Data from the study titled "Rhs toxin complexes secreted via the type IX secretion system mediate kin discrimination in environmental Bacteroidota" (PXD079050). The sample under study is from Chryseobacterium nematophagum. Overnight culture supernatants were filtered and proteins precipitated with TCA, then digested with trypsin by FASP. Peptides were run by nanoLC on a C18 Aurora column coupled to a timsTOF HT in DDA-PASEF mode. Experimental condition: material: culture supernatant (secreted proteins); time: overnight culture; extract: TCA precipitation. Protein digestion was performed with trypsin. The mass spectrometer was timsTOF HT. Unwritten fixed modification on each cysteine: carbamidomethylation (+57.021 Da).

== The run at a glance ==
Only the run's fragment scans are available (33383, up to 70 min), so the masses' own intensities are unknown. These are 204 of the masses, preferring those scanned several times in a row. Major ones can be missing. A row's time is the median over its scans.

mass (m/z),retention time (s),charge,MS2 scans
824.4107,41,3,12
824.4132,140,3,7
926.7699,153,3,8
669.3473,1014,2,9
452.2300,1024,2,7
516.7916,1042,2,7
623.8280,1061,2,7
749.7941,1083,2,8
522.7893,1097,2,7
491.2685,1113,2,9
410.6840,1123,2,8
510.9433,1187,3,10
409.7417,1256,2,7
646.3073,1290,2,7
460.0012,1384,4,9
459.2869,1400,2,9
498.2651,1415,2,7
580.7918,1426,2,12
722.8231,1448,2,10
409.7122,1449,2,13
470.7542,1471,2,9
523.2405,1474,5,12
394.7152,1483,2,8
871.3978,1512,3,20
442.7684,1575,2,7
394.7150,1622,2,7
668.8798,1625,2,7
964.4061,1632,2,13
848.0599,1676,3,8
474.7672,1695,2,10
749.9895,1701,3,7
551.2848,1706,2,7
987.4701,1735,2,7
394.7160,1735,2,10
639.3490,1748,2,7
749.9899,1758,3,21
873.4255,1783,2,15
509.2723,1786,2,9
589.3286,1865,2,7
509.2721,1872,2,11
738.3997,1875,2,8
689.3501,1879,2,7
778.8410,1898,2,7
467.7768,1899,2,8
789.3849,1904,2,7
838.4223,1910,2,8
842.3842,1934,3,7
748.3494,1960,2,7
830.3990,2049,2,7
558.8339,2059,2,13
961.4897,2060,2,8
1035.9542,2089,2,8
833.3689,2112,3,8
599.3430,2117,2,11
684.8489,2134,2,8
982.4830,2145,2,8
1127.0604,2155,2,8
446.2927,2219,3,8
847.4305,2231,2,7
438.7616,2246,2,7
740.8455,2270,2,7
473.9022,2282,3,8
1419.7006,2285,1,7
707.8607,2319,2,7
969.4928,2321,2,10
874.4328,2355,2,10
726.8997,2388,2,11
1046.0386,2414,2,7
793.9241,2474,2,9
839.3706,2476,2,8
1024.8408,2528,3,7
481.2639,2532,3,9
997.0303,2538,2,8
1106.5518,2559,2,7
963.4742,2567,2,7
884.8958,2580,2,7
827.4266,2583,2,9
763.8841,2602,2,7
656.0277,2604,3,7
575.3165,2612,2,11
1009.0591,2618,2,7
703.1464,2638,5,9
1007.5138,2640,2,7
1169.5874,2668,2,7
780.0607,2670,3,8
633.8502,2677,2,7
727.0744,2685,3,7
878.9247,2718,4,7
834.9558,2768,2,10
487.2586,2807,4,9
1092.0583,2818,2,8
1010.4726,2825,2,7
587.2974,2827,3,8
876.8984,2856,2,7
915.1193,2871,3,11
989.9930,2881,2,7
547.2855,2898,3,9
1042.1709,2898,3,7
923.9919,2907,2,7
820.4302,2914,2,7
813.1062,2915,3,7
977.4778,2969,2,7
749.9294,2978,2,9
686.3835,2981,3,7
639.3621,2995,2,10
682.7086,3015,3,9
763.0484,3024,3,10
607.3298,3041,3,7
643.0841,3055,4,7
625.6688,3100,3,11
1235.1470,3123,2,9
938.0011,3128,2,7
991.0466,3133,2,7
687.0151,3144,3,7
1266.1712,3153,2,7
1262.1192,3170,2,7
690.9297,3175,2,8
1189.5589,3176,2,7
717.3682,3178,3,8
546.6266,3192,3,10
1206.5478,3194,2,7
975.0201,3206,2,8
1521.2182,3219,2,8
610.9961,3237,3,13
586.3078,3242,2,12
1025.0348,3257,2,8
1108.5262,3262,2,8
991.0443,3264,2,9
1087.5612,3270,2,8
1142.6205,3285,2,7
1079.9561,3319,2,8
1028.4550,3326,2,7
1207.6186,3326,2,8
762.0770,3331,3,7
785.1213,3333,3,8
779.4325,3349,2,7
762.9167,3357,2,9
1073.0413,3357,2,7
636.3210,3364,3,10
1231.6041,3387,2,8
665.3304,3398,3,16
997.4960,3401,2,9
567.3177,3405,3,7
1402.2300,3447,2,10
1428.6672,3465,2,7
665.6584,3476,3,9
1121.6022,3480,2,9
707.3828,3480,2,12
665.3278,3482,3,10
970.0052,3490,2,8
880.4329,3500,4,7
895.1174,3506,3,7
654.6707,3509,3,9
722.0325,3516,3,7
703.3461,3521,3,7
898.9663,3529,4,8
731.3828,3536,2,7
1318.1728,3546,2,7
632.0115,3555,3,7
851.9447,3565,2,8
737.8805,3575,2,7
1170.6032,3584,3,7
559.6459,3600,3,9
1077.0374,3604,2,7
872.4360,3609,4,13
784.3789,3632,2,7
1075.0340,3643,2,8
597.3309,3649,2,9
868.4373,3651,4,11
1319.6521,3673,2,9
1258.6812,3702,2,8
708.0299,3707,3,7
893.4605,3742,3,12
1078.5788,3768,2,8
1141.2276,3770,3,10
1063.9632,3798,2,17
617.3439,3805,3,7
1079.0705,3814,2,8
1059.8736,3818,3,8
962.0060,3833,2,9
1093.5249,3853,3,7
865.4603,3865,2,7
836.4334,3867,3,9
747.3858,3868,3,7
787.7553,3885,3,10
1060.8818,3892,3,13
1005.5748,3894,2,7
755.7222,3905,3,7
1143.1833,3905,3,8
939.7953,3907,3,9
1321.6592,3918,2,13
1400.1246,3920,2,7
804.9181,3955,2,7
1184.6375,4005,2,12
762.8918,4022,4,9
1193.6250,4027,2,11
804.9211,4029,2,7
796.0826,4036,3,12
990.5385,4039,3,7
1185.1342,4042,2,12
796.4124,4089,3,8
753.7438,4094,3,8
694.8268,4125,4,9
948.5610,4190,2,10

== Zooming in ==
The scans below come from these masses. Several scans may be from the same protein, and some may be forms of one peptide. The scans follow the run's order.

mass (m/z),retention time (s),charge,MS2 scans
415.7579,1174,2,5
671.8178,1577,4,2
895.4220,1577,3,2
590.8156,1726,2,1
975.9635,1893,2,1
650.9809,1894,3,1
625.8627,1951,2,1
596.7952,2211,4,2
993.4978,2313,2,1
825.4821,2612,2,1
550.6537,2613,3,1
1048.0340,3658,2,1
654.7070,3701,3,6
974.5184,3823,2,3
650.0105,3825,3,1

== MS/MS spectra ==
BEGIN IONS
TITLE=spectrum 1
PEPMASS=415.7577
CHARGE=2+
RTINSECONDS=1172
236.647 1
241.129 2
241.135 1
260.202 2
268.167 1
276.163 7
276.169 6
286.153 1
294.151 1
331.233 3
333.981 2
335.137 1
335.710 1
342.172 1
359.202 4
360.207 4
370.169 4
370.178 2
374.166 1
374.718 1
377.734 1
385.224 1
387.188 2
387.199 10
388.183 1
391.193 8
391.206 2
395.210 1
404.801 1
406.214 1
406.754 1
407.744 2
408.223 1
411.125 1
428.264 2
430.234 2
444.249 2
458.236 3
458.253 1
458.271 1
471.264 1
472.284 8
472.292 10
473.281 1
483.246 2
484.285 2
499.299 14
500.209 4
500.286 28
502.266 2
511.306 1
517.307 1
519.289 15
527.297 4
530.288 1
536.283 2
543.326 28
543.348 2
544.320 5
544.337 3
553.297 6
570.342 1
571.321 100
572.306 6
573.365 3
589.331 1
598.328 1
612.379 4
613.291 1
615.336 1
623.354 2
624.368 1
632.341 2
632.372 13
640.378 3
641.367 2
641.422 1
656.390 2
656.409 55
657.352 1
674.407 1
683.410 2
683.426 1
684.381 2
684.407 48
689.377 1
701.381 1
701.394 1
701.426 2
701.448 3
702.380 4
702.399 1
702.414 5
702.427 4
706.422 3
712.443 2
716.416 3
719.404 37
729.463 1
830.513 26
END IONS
What it could be:
1. TREIALK (prob. 98%)
From: Cysteine synthase family protein (D1632_11580, A0A3M7L8C9)
Labelled peaks: b5 (571.321) | a6 (656.409) | b6 (684.407) | b4 (500.286) | a5 (543.326) | p (830.513) | b3 (387.199) | a4 (472.292) | b3-NH3 (370.169) | a3 (359.202) | y5 (573.365) | y3 (331.233) | y6-NH3 (712.443) | b2-NH3 (241.129) | y6 (729.463) | p-H2O^2 (406.754)

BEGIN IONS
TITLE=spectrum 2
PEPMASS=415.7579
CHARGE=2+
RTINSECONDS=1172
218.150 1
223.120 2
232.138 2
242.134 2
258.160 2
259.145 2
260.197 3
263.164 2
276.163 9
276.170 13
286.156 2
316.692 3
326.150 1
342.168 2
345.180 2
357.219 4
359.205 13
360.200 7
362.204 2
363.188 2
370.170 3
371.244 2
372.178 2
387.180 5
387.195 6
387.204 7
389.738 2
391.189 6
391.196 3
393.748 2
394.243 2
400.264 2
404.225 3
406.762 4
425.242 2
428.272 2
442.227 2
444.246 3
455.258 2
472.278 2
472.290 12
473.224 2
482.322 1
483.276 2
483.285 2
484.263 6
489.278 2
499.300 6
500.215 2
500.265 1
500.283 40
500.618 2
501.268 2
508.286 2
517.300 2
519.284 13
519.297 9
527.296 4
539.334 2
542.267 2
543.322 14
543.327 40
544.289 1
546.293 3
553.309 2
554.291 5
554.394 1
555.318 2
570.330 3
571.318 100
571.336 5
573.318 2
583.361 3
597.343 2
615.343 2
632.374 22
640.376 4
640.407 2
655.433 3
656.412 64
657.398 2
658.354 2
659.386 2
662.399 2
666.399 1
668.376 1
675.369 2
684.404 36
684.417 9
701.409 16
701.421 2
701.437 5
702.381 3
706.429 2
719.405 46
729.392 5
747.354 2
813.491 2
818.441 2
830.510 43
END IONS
Same precursor as scan 1 and at about the same time. The peaks in common include that scan's b3, b4, b5 and b6.
What it could be:
1. TREIALK (prob. 90%)
From: Cysteine synthase family protein (D1632_11580, A0A3M7L8C9)
Labelled peaks: b5 (571.318) | a6 (656.412) | p (830.510) | a5 (543.327) | b4 (500.283) | b6 (684.404) | a3 (359.205) | a4 (472.290) | b3 (387.195) | b5-NH3 (554.291) | b3-NH3 (370.170) | y2 (260.197) | b4-NH3^2 (242.134) | b5-H2O (553.309) | b6-H2O (666.399)

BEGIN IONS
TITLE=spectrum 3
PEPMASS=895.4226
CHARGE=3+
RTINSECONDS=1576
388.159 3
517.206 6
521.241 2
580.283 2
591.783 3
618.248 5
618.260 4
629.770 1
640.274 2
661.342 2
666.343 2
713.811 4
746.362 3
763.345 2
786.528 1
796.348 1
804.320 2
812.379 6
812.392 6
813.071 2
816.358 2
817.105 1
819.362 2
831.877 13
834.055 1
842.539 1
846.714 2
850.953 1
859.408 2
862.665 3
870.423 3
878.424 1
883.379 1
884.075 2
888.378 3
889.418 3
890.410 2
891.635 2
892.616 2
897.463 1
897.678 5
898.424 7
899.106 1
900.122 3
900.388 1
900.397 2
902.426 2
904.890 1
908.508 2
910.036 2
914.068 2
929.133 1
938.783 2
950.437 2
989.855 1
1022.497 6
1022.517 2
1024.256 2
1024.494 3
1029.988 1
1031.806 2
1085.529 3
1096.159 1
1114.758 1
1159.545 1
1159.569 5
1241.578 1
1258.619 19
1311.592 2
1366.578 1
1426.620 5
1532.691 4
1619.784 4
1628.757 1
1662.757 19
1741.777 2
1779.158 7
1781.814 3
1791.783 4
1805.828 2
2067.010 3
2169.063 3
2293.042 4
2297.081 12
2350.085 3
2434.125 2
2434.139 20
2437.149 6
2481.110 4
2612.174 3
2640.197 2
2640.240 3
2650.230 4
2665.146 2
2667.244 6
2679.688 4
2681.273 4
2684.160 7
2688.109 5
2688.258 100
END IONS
What it could be:
1. SYHETGEIHKEDVHPYQIEGMGK (prob. 99%)
From: Cysteine synthase family protein (D1632_11580, A0A3M7L8C9)
Labelled peaks: y21 (2434.139) | y11 (1258.619) | b14 (1662.757) | b14^2 (831.877) | y20 (2297.081) | y9 (1022.497) | b4 (517.206) | b12 (1426.620) | b5 (618.248) | b21 (2481.110) | b19 (2293.042) | b12^2 (713.811) | y18 (2067.010) | b3 (388.159) | p-H2O^3 (889.418) | b20 (2350.085) | b10^2 (591.783) | b11 (1311.592) | b13^2 (763.345) | b15-H2O (1741.777) | y10^2 (580.283) | y5 (521.241) | b7 (804.320) | y11-NH3 (1241.578) | y10 (1159.545)

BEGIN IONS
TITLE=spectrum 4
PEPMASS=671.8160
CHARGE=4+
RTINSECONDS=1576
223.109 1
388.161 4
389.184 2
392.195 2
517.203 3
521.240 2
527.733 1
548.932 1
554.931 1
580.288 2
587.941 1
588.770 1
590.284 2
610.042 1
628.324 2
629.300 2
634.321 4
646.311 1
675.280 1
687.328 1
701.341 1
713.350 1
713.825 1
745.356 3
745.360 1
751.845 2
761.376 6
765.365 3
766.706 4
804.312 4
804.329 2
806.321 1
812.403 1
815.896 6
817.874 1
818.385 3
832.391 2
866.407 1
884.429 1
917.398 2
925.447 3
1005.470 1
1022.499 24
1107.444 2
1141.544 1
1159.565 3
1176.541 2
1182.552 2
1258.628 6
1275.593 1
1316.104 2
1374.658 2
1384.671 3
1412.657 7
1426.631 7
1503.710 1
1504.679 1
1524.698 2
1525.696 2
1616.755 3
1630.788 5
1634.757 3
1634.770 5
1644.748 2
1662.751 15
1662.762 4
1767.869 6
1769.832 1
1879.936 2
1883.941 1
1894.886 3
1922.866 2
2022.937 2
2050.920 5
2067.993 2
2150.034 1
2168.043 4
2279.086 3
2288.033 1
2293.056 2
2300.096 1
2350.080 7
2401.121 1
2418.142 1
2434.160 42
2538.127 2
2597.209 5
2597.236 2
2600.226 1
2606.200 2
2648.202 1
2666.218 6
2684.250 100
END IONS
The same neutral mass as scan 3, in a different charge state and at about the same time. Recurring here: that scan's b19, b20, y5, y9, y10, y10^2, y11 and y21.
What it could be:
1. SYHETGEIHKEDVHPYQIEGMGK (prob. 99%)
From: Cysteine synthase family protein (D1632_11580, A0A3M7L8C9)
Labelled peaks: p (2684.250) | y21 (2434.160) | y9 (1022.499) | b14 (1662.751) | b20 (2350.080) | b12 (1426.631) | y11 (1258.628) | y15 (1767.869) | y14^2 (815.896) | b17 (2050.920) | y22 (2597.209) | y14 (1630.788) | b7 (804.312) | b3 (388.161) | y19 (2168.043) | y6 (634.321) | y8 (925.447) | y20-H2O (2279.086) | b4 (517.203) | a14 (1634.757) | y10 (1159.565) | y7-NH3 (745.356) | y5 (521.240) | a17 (2022.937) | b8 (917.398) | b19 (2293.056) | y10^2 (580.288) | b16 (1922.866) | b10 (1182.552) | y4 (392.195) | y13^2 (751.845) | b13 (1525.696) | b22 (2538.127) | b14-H2O (1644.748) | int. PYQ (389.184) | y9-NH3 (1005.470) | y12^2 (687.328) | b14^3 (554.931) | b9^2 (527.733) | y22^3 (866.407) | y10-H2O (1141.544) | y15^2 (884.429) | b6 (675.280) | y19-H2O (2150.034) | b12^2 (713.825) | a2 (223.109)

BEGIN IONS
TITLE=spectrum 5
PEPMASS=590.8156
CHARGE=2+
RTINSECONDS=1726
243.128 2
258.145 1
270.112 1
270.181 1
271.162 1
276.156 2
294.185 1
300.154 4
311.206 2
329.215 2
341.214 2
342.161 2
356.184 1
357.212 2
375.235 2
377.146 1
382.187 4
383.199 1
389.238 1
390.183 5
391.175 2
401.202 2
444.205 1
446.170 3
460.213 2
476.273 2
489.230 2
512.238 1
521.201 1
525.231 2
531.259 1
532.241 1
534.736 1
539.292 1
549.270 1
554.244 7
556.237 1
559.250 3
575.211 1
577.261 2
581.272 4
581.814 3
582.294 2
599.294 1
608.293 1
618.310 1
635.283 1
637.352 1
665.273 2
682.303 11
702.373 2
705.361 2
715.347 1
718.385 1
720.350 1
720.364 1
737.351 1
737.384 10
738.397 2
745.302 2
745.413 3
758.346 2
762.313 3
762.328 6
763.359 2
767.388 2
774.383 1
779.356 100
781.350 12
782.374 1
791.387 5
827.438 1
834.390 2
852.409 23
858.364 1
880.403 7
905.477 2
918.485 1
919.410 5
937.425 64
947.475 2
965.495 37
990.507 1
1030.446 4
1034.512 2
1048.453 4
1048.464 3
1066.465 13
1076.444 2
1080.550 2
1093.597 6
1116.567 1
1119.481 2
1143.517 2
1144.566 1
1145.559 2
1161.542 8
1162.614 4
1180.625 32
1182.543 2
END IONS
What it could be:
1. SKLDFNSIEK (prob. 99%)
From: DUF4919 domain-containing protein (D1632_02610, A0A3M7LFJ0)
Labelled peaks: y8 (965.495) | p (1180.625) | y7 (852.409) | y6 (737.384) | y9 (1093.597) | p-H2O^2 (581.814) | b3 (329.215) | b9 (1034.512) | b8 (905.477) | y4 (476.273) | y8-H2O (947.475) | y2 (276.156) | b3-H2O (311.206) | int. KLD (357.212) | b6 (705.361) | y7-H2O (834.390) | p-NH3^2 (582.294) | b7-H2O (774.383) | y3 (389.238) | int. DFN (377.146) | y2-H2O (258.145) | y6-NH3 (720.350)

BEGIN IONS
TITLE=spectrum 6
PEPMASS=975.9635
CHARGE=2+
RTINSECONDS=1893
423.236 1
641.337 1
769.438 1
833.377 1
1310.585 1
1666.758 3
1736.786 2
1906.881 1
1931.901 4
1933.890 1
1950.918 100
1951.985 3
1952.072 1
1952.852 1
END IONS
What it could be:
1. TLAHAFKDNNFEDCIR (prob. 90%)
From: DUF4919 domain-containing protein (D1632_02610, A0A3M7LFJ0)
Labelled peaks: p (1950.918) | y14 (1736.786) | b4 (423.236) | y10 (1310.585) | b6 (641.337) | b7 (769.438) | y13^2 (833.377)

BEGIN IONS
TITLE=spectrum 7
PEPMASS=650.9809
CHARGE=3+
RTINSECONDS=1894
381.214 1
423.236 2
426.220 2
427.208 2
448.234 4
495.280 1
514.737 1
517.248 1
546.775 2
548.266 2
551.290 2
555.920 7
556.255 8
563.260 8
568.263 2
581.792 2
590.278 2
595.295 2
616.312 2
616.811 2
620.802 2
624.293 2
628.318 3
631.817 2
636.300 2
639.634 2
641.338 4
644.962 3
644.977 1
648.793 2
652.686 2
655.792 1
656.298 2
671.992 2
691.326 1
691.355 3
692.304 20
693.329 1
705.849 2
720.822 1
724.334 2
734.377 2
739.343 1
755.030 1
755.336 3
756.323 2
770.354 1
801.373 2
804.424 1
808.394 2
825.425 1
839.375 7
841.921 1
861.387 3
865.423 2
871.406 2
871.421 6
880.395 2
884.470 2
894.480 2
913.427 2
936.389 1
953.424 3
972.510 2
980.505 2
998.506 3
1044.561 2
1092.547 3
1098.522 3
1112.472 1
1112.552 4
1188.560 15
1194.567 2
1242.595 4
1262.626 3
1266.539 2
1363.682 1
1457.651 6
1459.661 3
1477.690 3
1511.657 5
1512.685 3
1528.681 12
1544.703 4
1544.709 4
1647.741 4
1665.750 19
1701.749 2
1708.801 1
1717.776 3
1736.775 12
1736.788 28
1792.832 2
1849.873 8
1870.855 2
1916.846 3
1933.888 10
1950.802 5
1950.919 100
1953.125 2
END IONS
Same neutral mass as scan 6, at another charge and at about the same time. Shared peaks include that scan's b4, b6 and y14.
What it could be:
1. TLAHAFKDNNFEDCIR (prob. 99%)
From: DUF4919 domain-containing protein (D1632_02610, A0A3M7LFJ0)
Labelled peaks: p (1950.919) | y5 (692.304) | y13 (1665.750) | y14 (1736.775) | y12 (1528.681) | y13^3 13C (556.255) | y4 (563.260) | y15 (1849.873) | y13^3 (555.920) | y6 (839.375) | y11 (1457.651) | y12-NH3 (1511.657) | b11-NH3 (1242.595) | b6 (641.338) | b10 (1112.552) | y13-H2O (1647.741) | y3 (448.234) | y7 (953.424) | b9 (998.506) | int. AHAF (427.208) | b10-NH3^2 (548.266) | b8 (884.470) | b4 (423.236) | b15-NH3^2 (880.395) | b9-H2O (980.505) | y12-NH3^2 (756.323) | y10^2 (655.792) | y7-NH3 (936.389) | p-H2O^3 (644.977) | y11-NH3^2 (720.822)

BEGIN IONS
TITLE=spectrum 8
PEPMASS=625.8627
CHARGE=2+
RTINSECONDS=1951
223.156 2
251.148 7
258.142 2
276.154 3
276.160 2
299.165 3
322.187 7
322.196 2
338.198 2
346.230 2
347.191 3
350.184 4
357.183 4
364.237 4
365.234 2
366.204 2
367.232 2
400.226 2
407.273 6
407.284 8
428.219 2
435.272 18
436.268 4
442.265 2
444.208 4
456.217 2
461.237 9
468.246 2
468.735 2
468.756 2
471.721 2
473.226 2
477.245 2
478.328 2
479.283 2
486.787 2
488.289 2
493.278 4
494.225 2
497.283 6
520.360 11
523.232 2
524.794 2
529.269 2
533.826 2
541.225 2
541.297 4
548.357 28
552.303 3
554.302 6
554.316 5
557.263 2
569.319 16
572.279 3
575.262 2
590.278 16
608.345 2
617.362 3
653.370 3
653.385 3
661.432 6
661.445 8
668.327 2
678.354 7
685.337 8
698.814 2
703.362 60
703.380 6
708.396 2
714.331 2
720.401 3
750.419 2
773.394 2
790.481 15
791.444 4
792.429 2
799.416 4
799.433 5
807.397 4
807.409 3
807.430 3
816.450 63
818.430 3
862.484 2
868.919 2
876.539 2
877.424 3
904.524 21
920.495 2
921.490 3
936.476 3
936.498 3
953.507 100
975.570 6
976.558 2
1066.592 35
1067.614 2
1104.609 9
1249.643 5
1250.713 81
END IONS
What it could be:
1. IALHIIENAEK (prob. 99%)
From: Cysteine synthase family protein (D1632_11580, A0A3M7L8C9)
Labelled peaks: y8 (953.507) | p (1250.713) | y7 (816.450) | y6 (703.362) | y9 (1066.592) | b5 (548.357) | b8 (904.524) | b4 (435.272) | y10^2 (569.319) | y5 (590.278) | b7 (790.481) | a5 (520.360) | y4 (461.237) | b10 (1104.609) | b6 (661.445) | int. ALH (322.187) | b9 (975.570) | int. LHI (364.237) | y7-NH3 (799.416) | y4-NH3 (444.208) | int. HIIE (493.278) | y2 (276.154) | y3 (347.191) | y8-NH3 (936.476) | b9^2 (488.289) | y8-H2O^2 (468.246) | y9-H2O^2 (524.794) | y2-H2O (258.142) | b9-H2O^2 (479.283)

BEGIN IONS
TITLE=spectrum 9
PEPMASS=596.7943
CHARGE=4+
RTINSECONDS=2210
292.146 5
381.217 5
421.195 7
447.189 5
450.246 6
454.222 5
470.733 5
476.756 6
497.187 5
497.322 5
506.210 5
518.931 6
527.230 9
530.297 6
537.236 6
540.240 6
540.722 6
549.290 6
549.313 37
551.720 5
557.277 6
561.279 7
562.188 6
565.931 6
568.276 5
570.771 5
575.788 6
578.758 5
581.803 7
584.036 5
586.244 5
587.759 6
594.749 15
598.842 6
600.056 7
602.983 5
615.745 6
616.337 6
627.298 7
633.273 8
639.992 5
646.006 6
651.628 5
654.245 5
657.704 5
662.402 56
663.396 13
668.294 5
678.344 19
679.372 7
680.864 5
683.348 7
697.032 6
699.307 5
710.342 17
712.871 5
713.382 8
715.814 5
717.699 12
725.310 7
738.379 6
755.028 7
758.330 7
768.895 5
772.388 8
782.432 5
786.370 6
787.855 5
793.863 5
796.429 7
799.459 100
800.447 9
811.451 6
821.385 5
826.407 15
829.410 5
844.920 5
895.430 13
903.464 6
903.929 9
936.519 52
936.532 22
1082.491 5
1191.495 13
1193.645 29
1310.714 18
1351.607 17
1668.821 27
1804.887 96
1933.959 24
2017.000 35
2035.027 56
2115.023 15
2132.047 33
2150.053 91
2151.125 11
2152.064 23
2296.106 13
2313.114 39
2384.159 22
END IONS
What it could be:
1. AYDTKHDENNFIHHLVQFR (prob. 99%)
From: DUF4919 domain-containing protein (D1632_02610, A0A3M7LFJ0)
Labelled peaks: y6 (799.459) | y17 (2150.053) | y5 (662.402) | y16 (2035.027) | y7 (936.519) | y18 (2313.114) | y4 (549.313) | y16-H2O (2017.000) | y17-H2O (2132.047) | y13 (1668.821) | y15 (1933.959) | p (2384.159) | y10 (1310.714) | b10^2 (594.749) | y13-NH3^2 (826.407) | y18-NH3 (2296.106) | y9^2 (598.842) | y3 (450.246) | y12-NH3^2 (768.895) | b10-NH3^2 (586.244) | y6-NH3 (782.432) | b12-H2O^2 (715.814) | b11^2 (668.294) | y11^2 (712.871) | b6-NH3 (699.307)

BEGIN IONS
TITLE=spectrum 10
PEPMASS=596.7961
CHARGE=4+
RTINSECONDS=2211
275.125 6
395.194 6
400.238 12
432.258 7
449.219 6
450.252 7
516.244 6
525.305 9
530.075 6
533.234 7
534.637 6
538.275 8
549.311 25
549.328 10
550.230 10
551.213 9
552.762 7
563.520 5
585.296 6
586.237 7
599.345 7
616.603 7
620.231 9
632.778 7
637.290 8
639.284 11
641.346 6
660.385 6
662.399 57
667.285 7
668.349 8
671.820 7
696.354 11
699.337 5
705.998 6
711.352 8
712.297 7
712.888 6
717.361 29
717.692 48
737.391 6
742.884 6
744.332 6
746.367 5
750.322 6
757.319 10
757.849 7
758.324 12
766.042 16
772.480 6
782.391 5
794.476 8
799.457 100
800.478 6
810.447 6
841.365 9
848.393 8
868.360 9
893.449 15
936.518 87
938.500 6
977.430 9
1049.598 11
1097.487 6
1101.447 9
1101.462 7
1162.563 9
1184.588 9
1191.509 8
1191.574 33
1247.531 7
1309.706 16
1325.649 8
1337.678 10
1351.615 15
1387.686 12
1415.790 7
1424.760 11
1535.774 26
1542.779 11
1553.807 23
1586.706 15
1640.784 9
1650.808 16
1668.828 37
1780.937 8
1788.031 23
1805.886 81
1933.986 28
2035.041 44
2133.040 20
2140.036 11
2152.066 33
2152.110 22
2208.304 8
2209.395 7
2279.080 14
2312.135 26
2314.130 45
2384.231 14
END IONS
Same precursor as scan 9 and at about the same time. Recurring here: that scan's y4, y5, y6, y7, y11^2, y13, y15 and y16.
What it could be:
1. AYDTKHDENNFIHHLVQFR (prob. 99%)
From: DUF4919 domain-containing protein (D1632_02610, A0A3M7LFJ0)
Labelled peaks: y6 (799.457) | y7 (936.518) | y14 (1805.886) | y5 (662.399) | y17^3 13C (717.692) | y16 (2035.041) | y13 (1668.828) | y17^3 (717.361) | y15 (1933.986) | y12-H2O (1535.774) | y4 (549.311) | y12 (1553.807) | y17-NH3 (2133.040) | y13-H2O (1650.808) | y6^2 (400.238) | y8 (1049.598) | y11 (1424.760) | y8^2 (525.305) | b10-NH3^2 (586.237) | y3 (450.252) | y11^2 (712.888) | int. HH (275.125)

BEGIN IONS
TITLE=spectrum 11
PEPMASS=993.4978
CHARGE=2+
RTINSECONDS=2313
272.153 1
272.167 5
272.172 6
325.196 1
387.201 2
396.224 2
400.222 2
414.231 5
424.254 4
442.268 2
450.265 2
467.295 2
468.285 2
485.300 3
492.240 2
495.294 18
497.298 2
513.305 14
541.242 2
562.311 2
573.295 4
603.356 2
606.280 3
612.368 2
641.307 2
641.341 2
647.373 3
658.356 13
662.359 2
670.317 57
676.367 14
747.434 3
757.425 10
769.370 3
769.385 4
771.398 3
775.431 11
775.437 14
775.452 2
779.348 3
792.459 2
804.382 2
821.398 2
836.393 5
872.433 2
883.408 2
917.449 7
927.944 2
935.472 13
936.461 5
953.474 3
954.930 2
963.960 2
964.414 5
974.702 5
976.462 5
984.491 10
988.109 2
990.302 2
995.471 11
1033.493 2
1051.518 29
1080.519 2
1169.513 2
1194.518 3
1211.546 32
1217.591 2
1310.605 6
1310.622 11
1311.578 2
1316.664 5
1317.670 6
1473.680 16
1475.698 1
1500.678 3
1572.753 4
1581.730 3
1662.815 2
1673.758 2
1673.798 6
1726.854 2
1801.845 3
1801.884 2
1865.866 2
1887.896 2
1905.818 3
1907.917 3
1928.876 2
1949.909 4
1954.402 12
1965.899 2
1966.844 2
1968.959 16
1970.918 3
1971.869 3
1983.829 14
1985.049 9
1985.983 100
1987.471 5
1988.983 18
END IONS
What it could be:
1. ALGATVYVCPANVPADDPR (prob. 99%)
From: Cysteine synthase family protein (D1632_11580, A0A3M7L8C9)
Labelled peaks: p (1985.983) | y6 (670.317) | y11 (1211.546) | y10 (1051.518) | b6-H2O (495.294) | y13 (1473.680) | b7 (676.367) | b8 (775.437) | b6 (513.305) | b9 (935.472) | b7-H2O (658.356) | y12 (1310.622) | p-H2O^2 (984.491) | b8-H2O (757.425) | b9-H2O (917.449) | y2 (272.172) | b13 13C (1317.670) | y15 (1673.798) | b5 (414.231) | b13 (1316.664) | y9-H2O (936.461) | y7 (769.385) | y14 (1572.753) | y11^2 (606.280) | y17 (1801.845) | y11-NH3 (1194.518) | b5-H2O (396.224) | b12 (1217.591) | y10-H2O (1033.493) | y3 (387.201)

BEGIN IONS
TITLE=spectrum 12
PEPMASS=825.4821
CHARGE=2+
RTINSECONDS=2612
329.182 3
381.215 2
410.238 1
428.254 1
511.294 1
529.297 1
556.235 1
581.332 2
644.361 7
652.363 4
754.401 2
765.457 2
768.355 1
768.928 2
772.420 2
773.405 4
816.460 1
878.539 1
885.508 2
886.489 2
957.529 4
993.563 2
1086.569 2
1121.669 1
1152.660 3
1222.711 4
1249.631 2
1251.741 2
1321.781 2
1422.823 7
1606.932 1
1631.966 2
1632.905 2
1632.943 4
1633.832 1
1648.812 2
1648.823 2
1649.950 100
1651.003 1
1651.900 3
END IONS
What it could be:
1. LNTVTKDILATVYAK (prob. 99%)
From: Cysteine synthase family protein (D1632_11580, A0A3M7L8C9)
Labelled peaks: p (1649.950) | y13 (1422.823) | y11 (1222.711) | y6 (652.363) | b11-H2O (1152.660) | b3 (329.182) | y3 (381.215) | b7 (772.420) | y9 (993.563) | y7 (765.457) | y14^2 (768.928) | b7-H2O (754.401) | y5 (581.332) | b8 (885.508) | y12 (1321.781) | b12-H2O (1251.741) | p-H2O^2 (816.460) | y10 (1121.669) | y8 (878.539) | b5-H2O (511.294) | b4 (428.254) | b5 (529.297) | b4-H2O (410.238)

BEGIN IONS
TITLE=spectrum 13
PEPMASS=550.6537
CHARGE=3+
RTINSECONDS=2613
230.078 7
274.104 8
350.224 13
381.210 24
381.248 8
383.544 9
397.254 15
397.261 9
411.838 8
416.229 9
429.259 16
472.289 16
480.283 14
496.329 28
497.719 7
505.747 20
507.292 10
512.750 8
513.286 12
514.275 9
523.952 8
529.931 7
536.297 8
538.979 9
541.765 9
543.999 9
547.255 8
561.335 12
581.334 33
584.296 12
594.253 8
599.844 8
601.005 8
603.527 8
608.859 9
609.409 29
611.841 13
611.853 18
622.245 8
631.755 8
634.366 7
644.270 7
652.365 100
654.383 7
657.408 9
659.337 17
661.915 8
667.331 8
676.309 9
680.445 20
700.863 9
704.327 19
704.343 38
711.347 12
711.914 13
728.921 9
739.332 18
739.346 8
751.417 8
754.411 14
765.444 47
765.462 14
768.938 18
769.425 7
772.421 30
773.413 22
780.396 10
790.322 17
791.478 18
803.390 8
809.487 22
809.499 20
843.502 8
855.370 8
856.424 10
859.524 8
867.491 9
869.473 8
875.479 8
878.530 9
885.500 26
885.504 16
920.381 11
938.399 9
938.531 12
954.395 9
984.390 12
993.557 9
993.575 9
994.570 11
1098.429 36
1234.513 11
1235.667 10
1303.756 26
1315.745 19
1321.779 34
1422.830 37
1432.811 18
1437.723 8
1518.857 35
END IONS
Same neutral mass as scan 12, at another charge and at about the same time. Shared peaks include scan 12's y5, y6, y7, y8, y9, y12, y13 and y14^2.
What it could be:
1. LNTVTKDILATVYAK (prob. 99%)
From: Cysteine synthase family protein (D1632_11580, A0A3M7L8C9)
Labelled peaks: y6 (652.365) | y7 (765.444) | y13 (1422.830) | y14-H2O (1518.857) | y12 (1321.779) | y5 (581.334) | b7 (772.421) | y12-H2O (1303.756) | y3 (381.210) | y11^2 (611.853) | y14^2 (768.938) | b13 (1432.811) | b8 (885.504) | b7-H2O (754.411) | y4 (480.283) | y13^2 (711.914) | y10^2 (561.335) | y9 (993.557) | b8-H2O (867.491) | y8 (878.530) | y6-H2O (634.366)

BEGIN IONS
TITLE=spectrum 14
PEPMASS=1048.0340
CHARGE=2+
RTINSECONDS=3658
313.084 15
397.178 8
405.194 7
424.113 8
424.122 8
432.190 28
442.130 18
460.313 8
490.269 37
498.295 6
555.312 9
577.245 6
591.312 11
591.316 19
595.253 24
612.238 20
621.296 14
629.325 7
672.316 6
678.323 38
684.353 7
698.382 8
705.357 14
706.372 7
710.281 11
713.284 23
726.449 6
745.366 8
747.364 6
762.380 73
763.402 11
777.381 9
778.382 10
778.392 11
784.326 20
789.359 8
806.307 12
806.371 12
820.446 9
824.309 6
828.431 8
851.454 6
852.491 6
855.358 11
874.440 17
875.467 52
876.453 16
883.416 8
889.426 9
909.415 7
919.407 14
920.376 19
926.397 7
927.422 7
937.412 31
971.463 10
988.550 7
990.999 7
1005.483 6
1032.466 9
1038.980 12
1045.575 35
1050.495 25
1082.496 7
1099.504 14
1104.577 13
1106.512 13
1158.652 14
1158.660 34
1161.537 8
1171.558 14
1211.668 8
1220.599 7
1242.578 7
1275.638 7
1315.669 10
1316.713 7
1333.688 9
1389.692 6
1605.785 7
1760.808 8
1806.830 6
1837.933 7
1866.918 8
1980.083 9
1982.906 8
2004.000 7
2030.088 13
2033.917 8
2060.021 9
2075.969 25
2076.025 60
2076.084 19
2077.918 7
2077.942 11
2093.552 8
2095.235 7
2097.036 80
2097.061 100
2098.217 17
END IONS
What it could be:
1. MSNVYDNILGLIGNTPM[+15.9949]VK (prob. 99%)
From: Cysteine synthase family protein (D1632_11580, A0A3M7L8C9)
Labelled peaks: y7 (762.380) | y8 (875.467) | y4 (490.269) | y10 (1045.575) | b8 (937.412) | b4 (432.190) | b9 (1050.495) | b5 (595.253) | y5 (591.316) | b8-NH3 (920.376) | y6 (705.357) | y11 (1158.652) | b8-H2O (919.407) | b7-H2O (806.307) | b6 (710.281) | b12-H2O (1315.669) | b9-H2O (1032.466) | b12 (1333.688) | y7-CH4SO (698.382) | y9 (988.550) | b11 (1220.599) | a8 (909.415) | b15 (1605.785) | b5-H2O (577.245)
Apparently also in the isolation window: FLEEEQLVDLVVGPDAYR [z=2] - y5 (621.296) | y6 (678.323) | y8 (876.453) | b7 (889.426) | y12 (1316.713)

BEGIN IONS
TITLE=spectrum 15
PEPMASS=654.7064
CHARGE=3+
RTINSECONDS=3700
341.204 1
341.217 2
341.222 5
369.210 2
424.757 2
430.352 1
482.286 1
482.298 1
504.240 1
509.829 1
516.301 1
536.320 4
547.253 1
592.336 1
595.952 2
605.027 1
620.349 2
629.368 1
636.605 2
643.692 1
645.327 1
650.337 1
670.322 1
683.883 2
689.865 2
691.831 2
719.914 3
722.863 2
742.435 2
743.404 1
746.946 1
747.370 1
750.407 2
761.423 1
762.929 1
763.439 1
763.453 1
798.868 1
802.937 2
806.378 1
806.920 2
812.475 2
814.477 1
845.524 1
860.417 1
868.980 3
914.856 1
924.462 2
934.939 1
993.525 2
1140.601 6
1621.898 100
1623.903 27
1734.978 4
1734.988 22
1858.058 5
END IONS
What it could be:
1. NLIPSALLFDKVDTFIR (prob. 99%)
From: Cysteine synthase family protein (D1632_11580, A0A3M7L8C9)
Labelled peaks: y14 (1621.898) | y9 (1140.601) | y15 (1734.978) | y4 (536.320) | y6 (750.407) | y8 (993.525) | b3 (341.217) | y14-NH3^2 (802.937) | y11^2 (683.883) | int. IPSA (369.210) | y13^2 (762.929) | int. PSALL (482.298) | int. PSALLF (629.368)

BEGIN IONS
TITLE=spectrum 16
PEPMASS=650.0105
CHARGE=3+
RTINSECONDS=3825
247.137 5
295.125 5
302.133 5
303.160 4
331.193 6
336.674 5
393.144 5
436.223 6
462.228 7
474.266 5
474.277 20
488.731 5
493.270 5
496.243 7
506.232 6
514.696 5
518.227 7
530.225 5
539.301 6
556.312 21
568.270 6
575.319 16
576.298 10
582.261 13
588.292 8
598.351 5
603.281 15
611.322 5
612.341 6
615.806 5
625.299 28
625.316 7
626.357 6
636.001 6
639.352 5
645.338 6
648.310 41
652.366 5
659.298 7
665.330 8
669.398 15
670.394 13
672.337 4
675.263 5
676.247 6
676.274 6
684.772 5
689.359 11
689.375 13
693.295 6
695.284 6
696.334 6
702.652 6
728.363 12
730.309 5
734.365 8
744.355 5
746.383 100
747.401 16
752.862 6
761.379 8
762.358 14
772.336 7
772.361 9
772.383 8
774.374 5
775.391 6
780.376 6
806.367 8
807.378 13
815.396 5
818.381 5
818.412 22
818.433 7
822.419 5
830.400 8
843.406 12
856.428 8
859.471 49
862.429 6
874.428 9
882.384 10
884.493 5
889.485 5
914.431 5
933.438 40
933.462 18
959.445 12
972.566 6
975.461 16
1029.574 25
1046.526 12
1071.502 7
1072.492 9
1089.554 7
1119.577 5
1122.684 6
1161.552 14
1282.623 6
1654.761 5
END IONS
What it could be:
1. SNVYDNILGLIGNTPMVK (prob. 99%)
From: Cysteine synthase family protein (D1632_11580, A0A3M7L8C9)
Labelled peaks: y7 (746.383) | y8 (859.471) | y10 (1029.574) | y4 (474.277) | y5 (575.319) | b9-NH3 (959.445) | y7-H2O (728.363) | y6 (689.359) | b7 (806.367) | b10 (1089.554) | b6-NH3 (676.247) | b6 (693.295) | y9 (972.566) | b6-H2O (675.263) | y6-NH3^2 (336.674) | y6-NH3 (672.337)

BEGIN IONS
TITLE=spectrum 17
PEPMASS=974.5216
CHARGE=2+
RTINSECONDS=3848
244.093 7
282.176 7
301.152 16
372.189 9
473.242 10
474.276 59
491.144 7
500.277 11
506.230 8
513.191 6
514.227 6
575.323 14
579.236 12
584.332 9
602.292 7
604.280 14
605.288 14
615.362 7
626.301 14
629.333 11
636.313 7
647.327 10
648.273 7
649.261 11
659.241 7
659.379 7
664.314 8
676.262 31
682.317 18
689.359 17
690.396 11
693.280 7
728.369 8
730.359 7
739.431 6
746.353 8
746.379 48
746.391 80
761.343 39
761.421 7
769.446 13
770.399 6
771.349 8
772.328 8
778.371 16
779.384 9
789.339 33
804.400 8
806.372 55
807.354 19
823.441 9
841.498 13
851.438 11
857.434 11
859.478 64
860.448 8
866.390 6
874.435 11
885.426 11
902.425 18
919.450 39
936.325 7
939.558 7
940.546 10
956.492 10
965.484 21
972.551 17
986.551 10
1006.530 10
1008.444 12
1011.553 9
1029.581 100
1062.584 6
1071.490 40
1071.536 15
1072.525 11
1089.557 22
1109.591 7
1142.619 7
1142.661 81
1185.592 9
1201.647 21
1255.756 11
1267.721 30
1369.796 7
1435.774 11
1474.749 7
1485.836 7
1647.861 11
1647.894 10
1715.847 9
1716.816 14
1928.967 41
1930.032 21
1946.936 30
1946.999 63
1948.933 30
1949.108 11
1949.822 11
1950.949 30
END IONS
The same neutral mass as scan 16, at another charge and at about the same time. Recurring here: scan 16's b10, y4, y5, y6, y7, y8, y9 and y10.
What it could be:
1. SNVYDNILGLIGNTPMVK (prob. 99%)
From: Cysteine synthase family protein (D1632_11580, A0A3M7L8C9)
Labelled peaks: y10 (1029.581) | y11 (1142.661) | y7 (746.391) | y8 (859.478) | y4 (474.276) | b7 (806.372) | b8 (919.450) | b7-NH3 (789.339) | b6-NH3 (676.262) | b10 (1089.557) | b8-NH3 (902.425) | y9 (972.551) | y6 (689.359) | a7 (778.371) | b3 (301.152) | b10-H2O (1071.536) | y5 (575.323) | b5 (579.236) | b10-NH3 (1072.525) | y15 (1647.861) | y12 (1255.756) | b11-NH3 (1185.592) | y10-H2O (1011.553) | y7-H2O (728.369) | y13 (1369.796) | b6 (693.280) | b14 (1474.749)

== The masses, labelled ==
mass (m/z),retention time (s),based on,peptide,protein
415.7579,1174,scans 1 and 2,TREIALK,Cysteine synthase family protein (A0A3M7L8C9)
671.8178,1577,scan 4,SYHETGEIHKEDVHPYQIEGMGK,Cysteine synthase family protein (A0A3M7L8C9)
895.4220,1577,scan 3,SYHETGEIHKEDVHPYQIEGMGK,Cysteine synthase family protein (A0A3M7L8C9)
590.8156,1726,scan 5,SKLDFNSIEK,DUF4919 domain-containing protein (A0A3M7LFJ0)
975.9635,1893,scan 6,TLAHAFKDNNFEDCIR,DUF4919 domain-containing protein (A0A3M7LFJ0)
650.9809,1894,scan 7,TLAHAFKDNNFEDCIR,DUF4919 domain-containing protein (A0A3M7LFJ0)
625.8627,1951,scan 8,IALHIIENAEK,Cysteine synthase family protein (A0A3M7L8C9)
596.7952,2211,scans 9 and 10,AYDTKHDENNFIHHLVQFR,DUF4919 domain-containing protein (A0A3M7LFJ0)
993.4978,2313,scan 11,ALGATVYVCPANVPADDPR,Cysteine synthase family protein (A0A3M7L8C9)
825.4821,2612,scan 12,LNTVTKDILATVYAK,Cysteine synthase family protein (A0A3M7L8C9)
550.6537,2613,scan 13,LNTVTKDILATVYAK,Cysteine synthase family protein (A0A3M7L8C9)
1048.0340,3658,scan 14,MSNVYDNILGLIGNTPM[+15.9949]VK,Cysteine synthase family protein (A0A3M7L8C9)
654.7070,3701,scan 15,NLIPSALLFDKVDTFIR,Cysteine synthase family protein (A0A3M7L8C9)
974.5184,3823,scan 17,SNVYDNILGLIGNTPMVK,Cysteine synthase family protein (A0A3M7L8C9)
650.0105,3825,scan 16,SNVYDNILGLIGNTPMVK,Cysteine synthase family protein (A0A3M7L8C9)

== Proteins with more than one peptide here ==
- Scans 1, 2, 3, 4, 8, 11, 12, 13, 14, 15, 16 and 17: 8 peptides of Cysteine synthase family protein (D1632_11580, A0A3M7L8C9). These scans cover residues 1-34, 48-58, 109-127, 215-254 and 264-270 of its 345 residues.
- Scans 5, 6, 7, 9 and 10: 3 peptides of DUF4919 domain-containing protein (D1632_02610, A0A3M7LFJ0). These scans cover residues 21-30, 83-98 and 120-138 of its 211 residues.